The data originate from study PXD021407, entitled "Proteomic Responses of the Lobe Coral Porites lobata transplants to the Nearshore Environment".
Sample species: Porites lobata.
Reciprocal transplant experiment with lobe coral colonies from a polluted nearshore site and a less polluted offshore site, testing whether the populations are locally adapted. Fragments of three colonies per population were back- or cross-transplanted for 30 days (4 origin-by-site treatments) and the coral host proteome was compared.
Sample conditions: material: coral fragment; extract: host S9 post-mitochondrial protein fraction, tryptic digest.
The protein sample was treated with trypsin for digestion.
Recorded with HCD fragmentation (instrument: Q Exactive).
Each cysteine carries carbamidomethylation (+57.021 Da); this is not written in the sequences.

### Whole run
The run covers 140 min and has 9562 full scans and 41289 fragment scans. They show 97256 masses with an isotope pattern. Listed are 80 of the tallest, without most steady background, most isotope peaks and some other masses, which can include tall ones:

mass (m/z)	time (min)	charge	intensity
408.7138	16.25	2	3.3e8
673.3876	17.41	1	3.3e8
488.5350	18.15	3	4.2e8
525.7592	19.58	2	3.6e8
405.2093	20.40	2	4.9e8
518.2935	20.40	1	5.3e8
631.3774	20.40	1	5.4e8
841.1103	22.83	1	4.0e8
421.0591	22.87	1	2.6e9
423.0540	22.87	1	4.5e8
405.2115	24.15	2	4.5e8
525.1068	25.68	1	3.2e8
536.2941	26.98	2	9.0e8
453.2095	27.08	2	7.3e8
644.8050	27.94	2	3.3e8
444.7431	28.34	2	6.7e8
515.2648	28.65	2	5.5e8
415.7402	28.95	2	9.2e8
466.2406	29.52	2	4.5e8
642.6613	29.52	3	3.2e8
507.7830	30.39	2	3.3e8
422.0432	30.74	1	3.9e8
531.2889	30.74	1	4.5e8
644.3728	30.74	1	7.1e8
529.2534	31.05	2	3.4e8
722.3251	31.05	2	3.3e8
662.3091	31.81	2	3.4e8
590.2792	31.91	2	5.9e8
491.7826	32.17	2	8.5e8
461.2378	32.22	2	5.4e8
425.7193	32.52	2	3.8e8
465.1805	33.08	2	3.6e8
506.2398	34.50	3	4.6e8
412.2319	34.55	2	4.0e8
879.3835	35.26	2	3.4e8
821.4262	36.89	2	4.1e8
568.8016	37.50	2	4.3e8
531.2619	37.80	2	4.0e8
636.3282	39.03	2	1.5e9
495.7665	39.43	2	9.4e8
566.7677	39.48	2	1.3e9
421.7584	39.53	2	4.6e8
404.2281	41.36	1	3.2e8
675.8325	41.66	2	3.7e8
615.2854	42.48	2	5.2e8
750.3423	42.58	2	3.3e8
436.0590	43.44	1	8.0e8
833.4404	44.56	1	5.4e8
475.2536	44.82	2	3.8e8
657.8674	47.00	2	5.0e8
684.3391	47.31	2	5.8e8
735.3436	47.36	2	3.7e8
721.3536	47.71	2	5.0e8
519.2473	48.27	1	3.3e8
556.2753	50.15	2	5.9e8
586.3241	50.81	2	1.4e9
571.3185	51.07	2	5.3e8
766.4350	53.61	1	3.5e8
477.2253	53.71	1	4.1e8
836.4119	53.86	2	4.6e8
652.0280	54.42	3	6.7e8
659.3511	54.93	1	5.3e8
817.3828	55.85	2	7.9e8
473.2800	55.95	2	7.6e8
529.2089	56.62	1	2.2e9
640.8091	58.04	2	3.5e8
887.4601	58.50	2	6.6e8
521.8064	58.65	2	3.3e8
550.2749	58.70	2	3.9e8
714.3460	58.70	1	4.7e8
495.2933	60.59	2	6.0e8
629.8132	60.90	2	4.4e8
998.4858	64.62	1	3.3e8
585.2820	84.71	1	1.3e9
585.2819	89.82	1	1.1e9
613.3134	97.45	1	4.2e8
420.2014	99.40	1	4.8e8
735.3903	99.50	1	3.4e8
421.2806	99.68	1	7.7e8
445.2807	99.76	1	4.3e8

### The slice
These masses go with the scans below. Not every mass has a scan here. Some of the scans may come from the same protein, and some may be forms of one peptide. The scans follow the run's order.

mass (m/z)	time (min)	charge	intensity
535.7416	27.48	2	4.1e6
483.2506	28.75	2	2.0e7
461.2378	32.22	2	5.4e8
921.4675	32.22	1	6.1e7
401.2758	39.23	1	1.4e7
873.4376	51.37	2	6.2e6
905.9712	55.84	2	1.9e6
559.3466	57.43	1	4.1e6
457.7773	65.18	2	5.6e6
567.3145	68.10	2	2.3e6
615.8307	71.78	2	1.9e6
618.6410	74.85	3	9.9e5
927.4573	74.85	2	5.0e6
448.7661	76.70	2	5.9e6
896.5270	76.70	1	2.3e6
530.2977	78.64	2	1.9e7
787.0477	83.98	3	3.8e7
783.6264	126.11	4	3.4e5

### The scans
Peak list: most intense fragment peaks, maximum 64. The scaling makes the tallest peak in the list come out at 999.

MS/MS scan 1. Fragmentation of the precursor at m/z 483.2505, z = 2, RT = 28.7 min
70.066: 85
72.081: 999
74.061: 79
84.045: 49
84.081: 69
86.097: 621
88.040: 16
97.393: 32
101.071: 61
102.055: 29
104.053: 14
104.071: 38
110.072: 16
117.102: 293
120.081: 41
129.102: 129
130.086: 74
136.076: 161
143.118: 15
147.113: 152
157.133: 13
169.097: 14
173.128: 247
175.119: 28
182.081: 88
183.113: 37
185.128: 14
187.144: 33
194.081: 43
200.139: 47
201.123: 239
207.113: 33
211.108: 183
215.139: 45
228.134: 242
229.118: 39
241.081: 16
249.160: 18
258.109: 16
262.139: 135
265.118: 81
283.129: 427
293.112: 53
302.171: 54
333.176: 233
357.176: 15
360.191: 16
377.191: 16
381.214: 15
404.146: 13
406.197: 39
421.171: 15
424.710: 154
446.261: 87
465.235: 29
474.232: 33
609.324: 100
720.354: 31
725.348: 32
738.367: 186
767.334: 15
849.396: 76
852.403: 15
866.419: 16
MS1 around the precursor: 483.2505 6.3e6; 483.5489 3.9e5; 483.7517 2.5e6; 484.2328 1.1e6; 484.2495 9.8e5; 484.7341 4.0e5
Possible peptides:
  VQEYIADK, almost certain, 99%
Annotated peaks: 147.113: y1; 262.139: y2; 333.176: y3; 446.261: y4; 609.324: y5; 738.367: y6; 866.419: y7; 228.134: b2; 357.176: b3; 129.102: y1-H2O; 130.086: y1-NH3; 720.354: y6-H2O; 849.396: y7-NH3; 424.710: y7-H2O²⁺; 211.108: b2-NH3; 200.139: a2; 157.133: internal-IA-CO; 185.128: internal-IA; 258.109: internal-QE; 265.118: internal-EY-CO; 293.112: internal-EY; 406.197: internal-EYI; 421.171: internal-QEY; 72.081: imm V; 84.045: imm E-H2O; 84.081: imm K-NH3; 86.097: imm L/I; 88.040: imm D; 101.071: imm Q; 102.055: imm E; 136.076: imm Y

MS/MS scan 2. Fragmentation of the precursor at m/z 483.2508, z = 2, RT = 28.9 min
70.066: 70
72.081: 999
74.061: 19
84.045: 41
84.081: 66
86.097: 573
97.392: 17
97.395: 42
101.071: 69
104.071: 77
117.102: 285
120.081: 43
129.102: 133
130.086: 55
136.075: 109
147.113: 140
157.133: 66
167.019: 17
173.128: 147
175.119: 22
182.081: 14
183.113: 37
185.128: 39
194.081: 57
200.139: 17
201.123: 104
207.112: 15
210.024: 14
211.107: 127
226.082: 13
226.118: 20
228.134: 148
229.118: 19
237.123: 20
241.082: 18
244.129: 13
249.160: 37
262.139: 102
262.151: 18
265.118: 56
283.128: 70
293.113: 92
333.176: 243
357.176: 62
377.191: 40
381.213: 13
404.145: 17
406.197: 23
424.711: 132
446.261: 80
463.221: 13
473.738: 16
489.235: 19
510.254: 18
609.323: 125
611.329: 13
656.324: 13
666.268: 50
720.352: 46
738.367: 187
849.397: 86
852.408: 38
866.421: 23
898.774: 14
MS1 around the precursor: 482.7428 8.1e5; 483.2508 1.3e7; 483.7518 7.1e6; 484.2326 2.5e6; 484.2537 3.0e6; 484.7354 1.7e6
Same precursor as scan 1 and at about the same time. Shared peaks include scan 1's b3, y1, y2, y3, y4, y5, y6 and y7.
Possible peptides:
  VQEYIADK, almost certain, 99%
Annotated peaks: 147.113: y1; 262.139: y2; 333.176: y3; 446.261: y4; 609.323: y5; 738.367: y6; 866.421: y7; 228.134: b2; 357.176: b3; 129.102: y1-H2O; 130.086: y1-NH3; 244.129: y2-H2O; 720.352: y6-H2O; 849.397: y7-NH3; 424.711: y7-H2O²⁺; 211.107: b2-NH3; 200.139: a2; 157.133: internal-IA-CO; 185.128: internal-IA; 265.118: internal-EY-CO; 293.113: internal-EY; 406.197: internal-EYI; 463.221: internal-YIAD; 72.081: imm V; 84.045: imm E-H2O; 84.081: imm K-NH3; 86.097: imm L/I; 101.071: imm Q; 136.075: imm Y

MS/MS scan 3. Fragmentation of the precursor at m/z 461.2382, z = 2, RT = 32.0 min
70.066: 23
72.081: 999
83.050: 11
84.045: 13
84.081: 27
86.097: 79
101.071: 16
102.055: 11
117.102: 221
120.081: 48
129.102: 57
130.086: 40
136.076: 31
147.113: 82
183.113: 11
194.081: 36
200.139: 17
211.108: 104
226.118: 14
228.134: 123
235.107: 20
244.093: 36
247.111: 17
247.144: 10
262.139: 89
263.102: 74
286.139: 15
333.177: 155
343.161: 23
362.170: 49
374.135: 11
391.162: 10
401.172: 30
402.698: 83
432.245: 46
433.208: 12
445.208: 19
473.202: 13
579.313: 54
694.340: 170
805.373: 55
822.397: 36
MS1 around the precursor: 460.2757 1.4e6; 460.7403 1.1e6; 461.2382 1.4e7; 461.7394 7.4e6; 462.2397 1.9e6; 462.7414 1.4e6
Possible peptides:
  VQDFVADK, almost certain, 99%
Annotated peaks: 147.113: y1; 262.139: y2; 333.177: y3; 432.245: y4; 579.313: y5; 694.340: y6; 822.397: y7; 228.134: b2; 343.161: b3; 129.102: y1-H2O; 130.086: y1-NH3; 805.373: y7-NH3; 402.698: y7-H2O²⁺; 211.108: b2-NH3; 473.202: b4-NH3; 200.139: a2; 235.107: internal-DF-CO; 244.093: internal-QD; 247.144: internal-FV; 263.102: internal-DF; 286.139: internal-VAD; 362.170: internal-DFV; 391.162: internal-QDF; 433.208: internal-DFVA; 72.081: imm V; 84.045: imm Q-NH3; 84.081: imm K-NH3; 101.071: imm Q; 120.081: imm F

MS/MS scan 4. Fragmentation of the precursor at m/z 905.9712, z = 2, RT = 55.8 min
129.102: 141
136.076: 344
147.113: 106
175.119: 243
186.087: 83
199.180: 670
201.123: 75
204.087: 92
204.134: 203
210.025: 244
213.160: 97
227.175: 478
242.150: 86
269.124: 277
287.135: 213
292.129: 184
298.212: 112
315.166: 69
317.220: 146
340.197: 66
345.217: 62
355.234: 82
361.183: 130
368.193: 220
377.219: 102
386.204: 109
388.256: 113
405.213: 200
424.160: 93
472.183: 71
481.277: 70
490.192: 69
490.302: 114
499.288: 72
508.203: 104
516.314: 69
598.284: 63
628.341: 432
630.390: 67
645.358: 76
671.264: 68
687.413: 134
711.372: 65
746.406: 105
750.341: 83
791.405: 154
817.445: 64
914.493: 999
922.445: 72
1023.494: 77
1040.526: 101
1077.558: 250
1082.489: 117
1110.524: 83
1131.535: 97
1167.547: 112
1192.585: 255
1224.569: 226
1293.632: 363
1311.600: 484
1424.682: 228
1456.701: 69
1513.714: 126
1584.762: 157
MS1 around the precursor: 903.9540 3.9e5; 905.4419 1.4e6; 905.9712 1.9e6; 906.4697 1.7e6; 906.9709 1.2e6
Possible peptides: not identified

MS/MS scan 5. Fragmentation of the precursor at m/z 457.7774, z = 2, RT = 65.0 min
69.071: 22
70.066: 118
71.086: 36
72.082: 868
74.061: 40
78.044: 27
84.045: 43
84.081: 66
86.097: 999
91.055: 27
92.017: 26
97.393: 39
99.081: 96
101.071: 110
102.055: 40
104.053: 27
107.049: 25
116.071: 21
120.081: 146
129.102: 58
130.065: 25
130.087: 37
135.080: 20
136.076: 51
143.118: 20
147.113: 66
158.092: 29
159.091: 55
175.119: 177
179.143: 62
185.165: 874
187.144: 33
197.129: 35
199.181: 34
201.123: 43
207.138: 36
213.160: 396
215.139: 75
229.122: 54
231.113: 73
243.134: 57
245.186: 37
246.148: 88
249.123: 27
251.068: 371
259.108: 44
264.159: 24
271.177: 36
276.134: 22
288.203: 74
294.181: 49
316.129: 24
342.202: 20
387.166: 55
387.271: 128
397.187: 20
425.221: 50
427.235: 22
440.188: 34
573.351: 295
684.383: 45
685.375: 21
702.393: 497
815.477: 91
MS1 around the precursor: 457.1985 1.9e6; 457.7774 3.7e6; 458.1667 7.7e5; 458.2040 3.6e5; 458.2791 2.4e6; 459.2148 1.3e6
Possible peptides:
  VLEWVIR, almost certain, 99%
Annotated peaks: 175.119: y1; 288.203: y2; 387.271: y3; 573.351: y4; 702.393: y5; 815.477: y6; 213.160: b2; 342.202: b3; 158.092: y1-NH3; 271.177: y2-NH3; 684.383: y5-H2O; 185.165: a2; 215.139: internal-LE-CO; 243.134: internal-LE; 316.129: internal-EW; 72.082: imm V; 84.045: imm E-H2O; 86.097: imm L/I; 102.055: imm E; 159.091: imm W

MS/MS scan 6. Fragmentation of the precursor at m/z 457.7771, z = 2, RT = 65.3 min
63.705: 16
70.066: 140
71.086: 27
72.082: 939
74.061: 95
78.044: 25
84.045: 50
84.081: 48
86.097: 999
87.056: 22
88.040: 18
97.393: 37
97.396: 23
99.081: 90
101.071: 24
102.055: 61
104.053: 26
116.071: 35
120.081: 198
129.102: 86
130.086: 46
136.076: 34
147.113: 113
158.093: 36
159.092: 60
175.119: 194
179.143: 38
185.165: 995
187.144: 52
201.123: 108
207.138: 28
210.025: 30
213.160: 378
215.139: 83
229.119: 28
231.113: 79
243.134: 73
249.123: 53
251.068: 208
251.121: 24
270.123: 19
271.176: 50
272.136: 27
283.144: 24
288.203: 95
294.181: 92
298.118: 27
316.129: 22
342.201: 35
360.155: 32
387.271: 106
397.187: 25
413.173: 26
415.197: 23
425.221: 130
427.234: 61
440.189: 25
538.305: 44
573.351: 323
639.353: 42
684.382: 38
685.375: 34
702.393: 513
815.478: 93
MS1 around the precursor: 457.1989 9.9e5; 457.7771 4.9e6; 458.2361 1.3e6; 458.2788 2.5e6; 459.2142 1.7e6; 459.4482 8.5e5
The same precursor as scan 5 and at about the same time. Recurring here: scan 5's b2, b3, y1, y2, y3, y4, y5 and y6.
Possible peptides:
  VLEWVIR, almost certain, 99%
Annotated peaks: 175.119: y1; 288.203: y2; 387.271: y3; 573.351: y4; 702.393: y5; 815.478: y6; 213.160: b2; 342.201: b3; 158.093: y1-NH3; 271.176: y2-NH3; 684.382: y5-H2O; 185.165: a2; 215.139: internal-LE-CO; 243.134: internal-LE; 298.118: internal-EW-H2O; 316.129: internal-EW; 397.187: internal-EWV-H2O; 415.197: internal-EWV; 72.082: imm V; 84.045: imm E-H2O; 86.097: imm L/I; 102.055: imm E; 159.092: imm W

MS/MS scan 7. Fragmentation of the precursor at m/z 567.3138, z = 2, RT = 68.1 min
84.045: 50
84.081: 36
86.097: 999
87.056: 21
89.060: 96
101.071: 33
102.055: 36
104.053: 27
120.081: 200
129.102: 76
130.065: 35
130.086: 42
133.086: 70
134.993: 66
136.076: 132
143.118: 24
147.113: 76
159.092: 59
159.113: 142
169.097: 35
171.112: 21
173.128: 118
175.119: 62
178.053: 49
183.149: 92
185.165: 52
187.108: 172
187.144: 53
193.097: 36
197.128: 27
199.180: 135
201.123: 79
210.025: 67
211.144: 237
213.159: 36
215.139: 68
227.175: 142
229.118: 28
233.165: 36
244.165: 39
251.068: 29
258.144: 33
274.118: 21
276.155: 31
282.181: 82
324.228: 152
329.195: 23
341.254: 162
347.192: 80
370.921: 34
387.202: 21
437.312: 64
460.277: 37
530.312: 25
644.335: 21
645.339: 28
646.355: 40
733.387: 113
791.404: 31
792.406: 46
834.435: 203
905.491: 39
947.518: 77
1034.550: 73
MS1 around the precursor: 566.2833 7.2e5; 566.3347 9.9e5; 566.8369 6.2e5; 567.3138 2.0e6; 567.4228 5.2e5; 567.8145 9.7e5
Possible peptides:
  VSITSWLAEK, almost certain, 99%
Annotated peaks: 147.113: y1; 276.155: y2; 347.192: y3; 460.277: y4; 646.355: y5; 733.387: y6; 834.435: y7; 947.518: y8; 1034.550: y9; 187.108: b2; 129.102: y1-H2O; 130.086: y1-NH3; 258.144: y2-H2O; 169.097: b2-H2O; 282.181: b3-H2O; 159.113: a2; 173.128: internal-SI-CO; 187.144: internal-IT-CO; 197.128: internal-IT-H2O; 201.123: internal-SI; 215.139: internal-IT; 274.118: internal-SW; 387.202: internal-SWL; 84.045: imm E-H2O; 84.081: imm K-NH3; 86.097: imm L/I; 102.055: imm E; 159.092: imm W

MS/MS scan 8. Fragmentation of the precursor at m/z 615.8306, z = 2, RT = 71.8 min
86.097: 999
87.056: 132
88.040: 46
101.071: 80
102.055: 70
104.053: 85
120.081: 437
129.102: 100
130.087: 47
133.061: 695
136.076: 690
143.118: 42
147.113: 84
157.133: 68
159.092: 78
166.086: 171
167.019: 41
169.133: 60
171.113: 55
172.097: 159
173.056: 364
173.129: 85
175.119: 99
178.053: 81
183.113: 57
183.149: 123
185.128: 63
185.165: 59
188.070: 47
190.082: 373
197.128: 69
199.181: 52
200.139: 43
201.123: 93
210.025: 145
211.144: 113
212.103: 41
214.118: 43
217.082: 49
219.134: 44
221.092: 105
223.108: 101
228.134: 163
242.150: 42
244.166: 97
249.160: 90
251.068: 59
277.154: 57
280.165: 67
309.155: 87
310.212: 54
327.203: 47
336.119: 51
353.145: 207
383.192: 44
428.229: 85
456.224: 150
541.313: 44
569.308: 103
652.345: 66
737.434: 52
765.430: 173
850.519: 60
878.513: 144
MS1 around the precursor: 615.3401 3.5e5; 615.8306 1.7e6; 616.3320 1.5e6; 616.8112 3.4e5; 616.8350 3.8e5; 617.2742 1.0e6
Possible peptides:
  LPPNFPVIYGN, almost certain, 99%
Annotated peaks: 133.061: y1; 190.082: y2; 353.145: y3; 211.144: b2; 569.308: b5; 765.430: b7; 878.513: b8; 173.056: y2-NH3; 336.119: y3-NH3; 183.149: a2; 541.313: a5; 737.434: a7; 850.519: a8; 169.133: internal-PV-CO; 197.128: internal-PV; 212.103: internal-PN; 221.092: internal-YG; 249.160: internal-IY-CO; 277.154: internal-IY; 309.155: internal-PPN; 310.212: internal-PVI; 456.224: internal-PPNF; 652.345: internal-PPNFPV; 86.097: imm L/I; 87.056: imm N; 120.081: imm F; 136.076: imm Y

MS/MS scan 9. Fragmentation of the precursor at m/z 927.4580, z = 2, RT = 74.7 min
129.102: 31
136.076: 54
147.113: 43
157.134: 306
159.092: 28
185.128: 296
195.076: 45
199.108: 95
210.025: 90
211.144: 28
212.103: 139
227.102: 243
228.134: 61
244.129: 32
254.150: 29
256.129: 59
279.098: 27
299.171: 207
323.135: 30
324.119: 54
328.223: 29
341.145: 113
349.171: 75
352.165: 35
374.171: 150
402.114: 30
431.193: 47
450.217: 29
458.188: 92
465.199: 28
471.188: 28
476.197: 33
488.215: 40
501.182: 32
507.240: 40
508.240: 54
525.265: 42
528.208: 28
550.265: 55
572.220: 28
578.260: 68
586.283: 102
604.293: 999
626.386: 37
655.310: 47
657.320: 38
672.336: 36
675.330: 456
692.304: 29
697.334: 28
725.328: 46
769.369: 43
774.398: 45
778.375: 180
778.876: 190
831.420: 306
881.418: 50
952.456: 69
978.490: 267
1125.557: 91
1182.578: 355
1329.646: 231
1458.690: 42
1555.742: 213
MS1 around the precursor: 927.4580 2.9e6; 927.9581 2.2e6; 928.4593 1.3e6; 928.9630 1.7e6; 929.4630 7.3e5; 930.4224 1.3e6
Possible peptides:
  AINPEFGFFGVAPGTSDK, almost certain, 99%
Annotated peaks: 147.113: y1; 349.171: y3; 450.217: y4; 507.240: y5; 604.293: y6; 675.330: y7; 774.398: y8; 831.420: y9; 978.490: y10; 1125.557: y11; 1182.578: y12; 1329.646: y13; 1458.690: y14; 1555.742: y15; 778.375: y15²⁺; 185.128: b2; 299.171: b3; 525.265: b5; 672.336: b6; 129.102: y1-H2O; 244.129: y2-H2O; 586.283: y6-H2O; 657.320: y7-H2O; 769.369: y15-H2O²⁺; 508.240: b5-NH3; 655.310: b6-NH3; 157.134: a2; 199.108: internal-PE-CO; 212.103: internal-NP; 227.102: internal-PE; 228.134: internal-IN; 256.129: internal-PGT; 323.135: internal-NPE-H2O; 341.145: internal-NPE; 352.165: internal-FGF; 374.171: internal-PEF; 431.193: internal-PEFG; 458.188: internal-PGTSD; 488.215: internal-NPEF; 578.260: internal-PEFGF; 725.328: internal-PEFGFF; 778.876: y15²⁺+i

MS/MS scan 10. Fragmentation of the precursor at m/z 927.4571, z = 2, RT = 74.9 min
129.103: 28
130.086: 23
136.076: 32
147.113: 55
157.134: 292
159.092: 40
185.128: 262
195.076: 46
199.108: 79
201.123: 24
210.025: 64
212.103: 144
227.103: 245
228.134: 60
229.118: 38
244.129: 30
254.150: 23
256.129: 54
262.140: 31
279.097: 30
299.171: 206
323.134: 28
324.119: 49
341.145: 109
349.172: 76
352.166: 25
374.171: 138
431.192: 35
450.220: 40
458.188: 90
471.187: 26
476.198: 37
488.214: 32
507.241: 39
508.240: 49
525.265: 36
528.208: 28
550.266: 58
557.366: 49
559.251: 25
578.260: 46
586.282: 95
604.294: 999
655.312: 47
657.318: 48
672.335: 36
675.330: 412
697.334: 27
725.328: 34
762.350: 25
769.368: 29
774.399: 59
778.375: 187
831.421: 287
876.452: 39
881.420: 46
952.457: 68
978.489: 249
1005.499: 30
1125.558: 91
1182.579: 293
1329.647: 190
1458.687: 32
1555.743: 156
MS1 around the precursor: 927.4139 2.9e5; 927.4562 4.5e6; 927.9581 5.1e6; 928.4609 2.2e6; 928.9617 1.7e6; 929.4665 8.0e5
Same precursor as scan 9 and at about the same time. Recurring here: scan 9's y9, y10, y11, y12, y13, y14, y15 and y15²⁺.
Possible peptides:
  AINPEFGFFGVAPGTSDK, almost certain, 99%
Annotated peaks: 147.113: y1; 262.140: y2; 349.172: y3; 450.220: y4; 507.241: y5; 604.294: y6; 675.330: y7; 774.399: y8; 831.421: y9; 978.489: y10; 1125.558: y11; 1182.579: y12; 1329.647: y13; 1458.687: y14; 1555.743: y15; 778.375: y15²⁺; 185.128: b2; 299.171: b3; 525.265: b5; 672.335: b6; 129.103: y1-H2O; 130.086: y1-NH3; 244.129: y2-H2O; 586.282: y6-H2O; 657.318: y7-H2O; 769.368: y15-H2O²⁺; 508.240: b5-NH3; 655.312: b6-NH3; 157.134: a2; 199.108: internal-PE-CO; 212.103: internal-NP; 227.103: internal-PE; 228.134: internal-IN; 256.129: internal-PGT; 323.134: internal-NPE-H2O; 341.145: internal-NPE; 352.166: internal-FGF; 374.171: internal-PEF; 431.192: internal-PEFG; 458.188: internal-PGTSD; 488.214: internal-NPEF; 578.260: internal-PEFGF; 725.328: internal-PEFGFF

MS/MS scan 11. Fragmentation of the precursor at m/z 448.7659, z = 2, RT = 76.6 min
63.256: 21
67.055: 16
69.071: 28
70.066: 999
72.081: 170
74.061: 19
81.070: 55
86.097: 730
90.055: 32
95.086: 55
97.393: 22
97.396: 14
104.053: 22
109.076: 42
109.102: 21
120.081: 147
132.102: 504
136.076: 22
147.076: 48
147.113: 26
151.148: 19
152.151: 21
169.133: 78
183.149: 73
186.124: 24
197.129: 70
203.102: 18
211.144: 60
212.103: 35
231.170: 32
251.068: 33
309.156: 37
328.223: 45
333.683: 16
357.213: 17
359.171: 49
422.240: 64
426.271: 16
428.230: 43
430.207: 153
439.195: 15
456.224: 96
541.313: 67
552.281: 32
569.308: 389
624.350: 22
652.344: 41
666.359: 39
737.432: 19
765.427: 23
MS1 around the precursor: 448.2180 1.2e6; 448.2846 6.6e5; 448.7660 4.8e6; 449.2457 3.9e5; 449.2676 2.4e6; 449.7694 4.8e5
Compared with scan 8, this peptide measures about 334.13 Da lighter. The peaks in common include that scan's b2, b5 and b7.
Possible peptides:
  LPPNFPVI, highly likely, 95%
Annotated peaks: 132.102: y1; 231.170: y2; 328.223: y3; 211.144: b2; 422.240: b4; 569.308: b5; 666.359: b6; 765.427: b7; 552.281: b5-NH3; 183.149: a2; 541.313: a5; 737.432: a7; 169.133: internal-PV-CO; 197.129: internal-PV; 212.103: internal-PN; 309.156: internal-PPN; 359.171: internal-PNF; 456.224: internal-PPNF; 652.344: internal-PPNFPV; 70.066: imm P; 72.081: imm V; 86.097: imm L/I; 120.081: imm F

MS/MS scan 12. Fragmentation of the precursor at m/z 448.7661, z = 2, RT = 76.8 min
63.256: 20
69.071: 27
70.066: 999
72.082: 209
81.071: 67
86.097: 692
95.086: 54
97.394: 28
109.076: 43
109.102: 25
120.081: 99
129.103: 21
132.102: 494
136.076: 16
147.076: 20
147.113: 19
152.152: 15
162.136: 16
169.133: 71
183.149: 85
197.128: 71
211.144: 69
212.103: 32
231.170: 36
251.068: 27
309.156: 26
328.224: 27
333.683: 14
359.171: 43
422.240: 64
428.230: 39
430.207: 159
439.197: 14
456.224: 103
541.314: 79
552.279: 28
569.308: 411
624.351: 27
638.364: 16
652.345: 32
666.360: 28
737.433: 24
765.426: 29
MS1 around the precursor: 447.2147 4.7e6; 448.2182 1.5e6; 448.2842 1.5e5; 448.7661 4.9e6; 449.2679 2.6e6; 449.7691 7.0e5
The same precursor as scan 11 and at about the same time. Shared peaks include that scan's b2, b4, b5, b6, b7, y1, y2 and y3.
Possible peptides:
  LPPNFPVI, highly likely, 95%
Annotated peaks: 132.102: y1; 231.170: y2; 328.224: y3; 211.144: b2; 422.240: b4; 569.308: b5; 666.360: b6; 765.426: b7; 552.279: b5-NH3; 183.149: a2; 541.314: a5; 638.364: a6; 737.433: a7; 169.133: internal-PV-CO; 197.128: internal-PV; 212.103: internal-PN; 309.156: internal-PPN; 359.171: internal-PNF; 456.224: internal-PPNF; 652.345: internal-PPNFPV; 70.066: imm P; 72.082: imm V; 86.097: imm L/I; 120.081: imm F

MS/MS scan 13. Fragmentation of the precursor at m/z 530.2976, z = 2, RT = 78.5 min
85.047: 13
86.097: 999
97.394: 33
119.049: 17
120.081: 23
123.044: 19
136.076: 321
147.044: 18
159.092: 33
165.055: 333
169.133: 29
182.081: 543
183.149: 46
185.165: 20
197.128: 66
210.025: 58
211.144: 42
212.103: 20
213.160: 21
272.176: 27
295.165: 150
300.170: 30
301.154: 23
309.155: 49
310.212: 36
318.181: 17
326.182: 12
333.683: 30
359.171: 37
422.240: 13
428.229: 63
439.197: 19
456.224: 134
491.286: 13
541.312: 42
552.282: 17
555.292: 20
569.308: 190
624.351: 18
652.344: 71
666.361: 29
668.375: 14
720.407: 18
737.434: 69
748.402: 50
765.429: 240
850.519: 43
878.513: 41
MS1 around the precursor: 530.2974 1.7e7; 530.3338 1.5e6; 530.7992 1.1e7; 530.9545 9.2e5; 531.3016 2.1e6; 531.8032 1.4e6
Against scan 12, the neutral mass is about 163.06 Da heavier. Shared peaks include that scan's b2, b4, b5, b6 and b7. Moved by the same mass: that scan's y1 to 295.165 (y2 here), y3 to 491.286 (y4 here).
Possible peptides:
  LPPNFPVIY, almost certain, 99%
Annotated peaks: 182.081: y1; 295.165: y2; 491.286: y4; 211.144: b2; 422.240: b4; 569.308: b5; 666.361: b6; 765.429: b7; 878.513: b8; 552.282: b5-NH3; 748.402: b7-NH3; 183.149: a2; 541.312: a5; 737.434: a7; 850.519: a8; 169.133: internal-PV-CO; 185.165: internal-VI-CO; 197.128: internal-PV; 212.103: internal-PN; 213.160: internal-VI; 309.155: internal-PPN; 310.212: internal-PVI; 359.171: internal-PNF; 456.224: internal-PPNF; 555.292: internal-PNFPV; 652.344: internal-PPNFPV; 668.375: internal-PNFPVI; 86.097: imm L/I; 120.081: imm F; 136.076: imm Y

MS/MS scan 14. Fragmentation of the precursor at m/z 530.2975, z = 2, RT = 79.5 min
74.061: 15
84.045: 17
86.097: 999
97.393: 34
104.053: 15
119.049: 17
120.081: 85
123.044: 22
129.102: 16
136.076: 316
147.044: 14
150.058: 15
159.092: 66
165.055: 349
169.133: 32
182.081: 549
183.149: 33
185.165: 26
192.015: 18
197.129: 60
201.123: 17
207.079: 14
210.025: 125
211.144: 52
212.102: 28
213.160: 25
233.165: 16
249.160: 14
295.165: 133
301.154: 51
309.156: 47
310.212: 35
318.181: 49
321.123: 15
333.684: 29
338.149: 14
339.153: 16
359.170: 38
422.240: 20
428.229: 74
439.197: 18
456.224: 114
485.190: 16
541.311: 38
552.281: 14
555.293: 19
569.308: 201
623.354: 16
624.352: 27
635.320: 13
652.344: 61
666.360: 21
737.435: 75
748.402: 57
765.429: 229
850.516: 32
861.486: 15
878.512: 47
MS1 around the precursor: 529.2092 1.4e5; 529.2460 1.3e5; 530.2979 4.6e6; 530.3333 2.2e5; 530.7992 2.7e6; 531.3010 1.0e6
Same precursor as scan 13. Shared peaks include scan 13's b2, b4, b5, b6, b7, b8, y1 and y2.
Possible peptides:
  LPPNFPVIY, almost certain, 99%
Annotated peaks: 182.081: y1; 295.165: y2; 211.144: b2; 422.240: b4; 569.308: b5; 666.360: b6; 765.429: b7; 878.512: b8; 552.281: b5-NH3; 748.402: b7-NH3; 861.486: b8-NH3; 183.149: a2; 541.311: a5; 737.435: a7; 850.516: a8; 169.133: internal-PV-CO; 185.165: internal-VI-CO; 197.129: internal-PV; 212.102: internal-PN; 213.160: internal-VI; 309.156: internal-PPN; 310.212: internal-PVI; 359.170: internal-PNF; 456.224: internal-PPNF; 555.293: internal-PNFPV; 652.344: internal-PPNFPV; 86.097: imm L/I; 120.081: imm F; 136.076: imm Y

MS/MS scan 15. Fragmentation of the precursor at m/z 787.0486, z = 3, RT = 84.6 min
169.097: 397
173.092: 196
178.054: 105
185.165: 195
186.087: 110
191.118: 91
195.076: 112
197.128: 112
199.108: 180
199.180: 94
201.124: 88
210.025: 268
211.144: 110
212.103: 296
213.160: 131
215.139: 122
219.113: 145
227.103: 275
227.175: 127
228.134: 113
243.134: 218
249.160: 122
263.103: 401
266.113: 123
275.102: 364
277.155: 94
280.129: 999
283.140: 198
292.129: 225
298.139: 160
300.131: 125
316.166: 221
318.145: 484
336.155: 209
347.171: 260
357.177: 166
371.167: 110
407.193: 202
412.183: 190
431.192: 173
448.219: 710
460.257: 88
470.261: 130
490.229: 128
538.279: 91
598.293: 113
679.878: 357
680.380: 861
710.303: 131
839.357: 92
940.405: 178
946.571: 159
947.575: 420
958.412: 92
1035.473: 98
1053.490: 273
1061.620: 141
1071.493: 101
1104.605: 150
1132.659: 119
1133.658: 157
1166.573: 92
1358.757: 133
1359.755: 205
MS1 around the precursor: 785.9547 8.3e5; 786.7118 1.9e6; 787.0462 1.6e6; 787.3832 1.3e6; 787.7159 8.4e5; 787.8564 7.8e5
Possible peptides: none found

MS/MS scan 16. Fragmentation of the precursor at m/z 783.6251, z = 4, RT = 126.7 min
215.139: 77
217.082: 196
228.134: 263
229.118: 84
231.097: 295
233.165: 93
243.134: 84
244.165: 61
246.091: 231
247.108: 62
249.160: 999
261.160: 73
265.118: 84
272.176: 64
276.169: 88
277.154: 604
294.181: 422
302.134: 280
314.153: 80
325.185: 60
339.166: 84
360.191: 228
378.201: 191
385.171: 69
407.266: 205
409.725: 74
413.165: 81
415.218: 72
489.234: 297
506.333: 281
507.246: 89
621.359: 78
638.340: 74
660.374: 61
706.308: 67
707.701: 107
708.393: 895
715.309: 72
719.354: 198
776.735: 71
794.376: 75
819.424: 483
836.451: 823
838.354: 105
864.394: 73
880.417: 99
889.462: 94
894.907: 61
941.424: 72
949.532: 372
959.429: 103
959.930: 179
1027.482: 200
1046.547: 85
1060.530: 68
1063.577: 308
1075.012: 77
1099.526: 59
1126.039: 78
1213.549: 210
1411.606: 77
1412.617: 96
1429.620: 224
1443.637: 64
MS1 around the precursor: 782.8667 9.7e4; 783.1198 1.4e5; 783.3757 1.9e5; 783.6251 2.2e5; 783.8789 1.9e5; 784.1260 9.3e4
Possible peptides: unknown

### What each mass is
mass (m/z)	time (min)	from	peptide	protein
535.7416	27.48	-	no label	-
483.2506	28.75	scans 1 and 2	VQEYIADK	a variant or close relative of phosphoenolpyruvate carboxykinase (GTP) (A0ABN8QBF0)
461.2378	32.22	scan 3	VQDFVADK	phosphoenolpyruvate carboxykinase (GTP) (A0ABN8QBF0)
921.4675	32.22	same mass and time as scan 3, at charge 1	VQDFVADK	phosphoenolpyruvate carboxykinase (GTP) (A0ABN8QBF0)
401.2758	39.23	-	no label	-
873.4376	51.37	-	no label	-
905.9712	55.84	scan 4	no label	-
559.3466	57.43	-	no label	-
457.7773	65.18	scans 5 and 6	VLEWVIR	a variant or close relative of phosphoenolpyruvate carboxykinase (GTP) (A0ABN8QBF0)
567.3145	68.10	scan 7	VSITSWLAEK	a variant or close relative of phosphoenolpyruvate carboxykinase (GTP) (A0ABN8QBF0)
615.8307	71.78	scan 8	LPPNFPVIYGN	phosphoenolpyruvate carboxykinase (GTP) (A0ABN8QBF0)
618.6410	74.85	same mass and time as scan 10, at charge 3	AINPEFGFFGVAPGTSDK	a variant or close relative of phosphoenolpyruvate carboxykinase (GTP) (A0ABN8QBF0)
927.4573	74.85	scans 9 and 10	AINPEFGFFGVAPGTSDK	a variant or close relative of phosphoenolpyruvate carboxykinase (GTP) (A0ABN8QBF0)
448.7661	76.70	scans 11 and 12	LPPNFPVI	phosphoenolpyruvate carboxykinase (GTP) (A0ABN8QBF0)
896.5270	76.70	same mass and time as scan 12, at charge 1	LPPNFPVI	phosphoenolpyruvate carboxykinase (GTP) (A0ABN8QBF0)
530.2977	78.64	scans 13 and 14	LPPNFPVIY	phosphoenolpyruvate carboxykinase (GTP) (A0ABN8QBF0)
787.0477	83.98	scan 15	no label	-
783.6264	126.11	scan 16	no label	-

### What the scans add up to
- Scans 1, 2, 3, 5, 6, 7, 8, 9, 10, 11, 12, 13 and 14: 8 peptides of phosphoenolpyruvate carboxykinase (GTP) (PLOB_00004381, A0ABN8QBF0) or of its close relatives.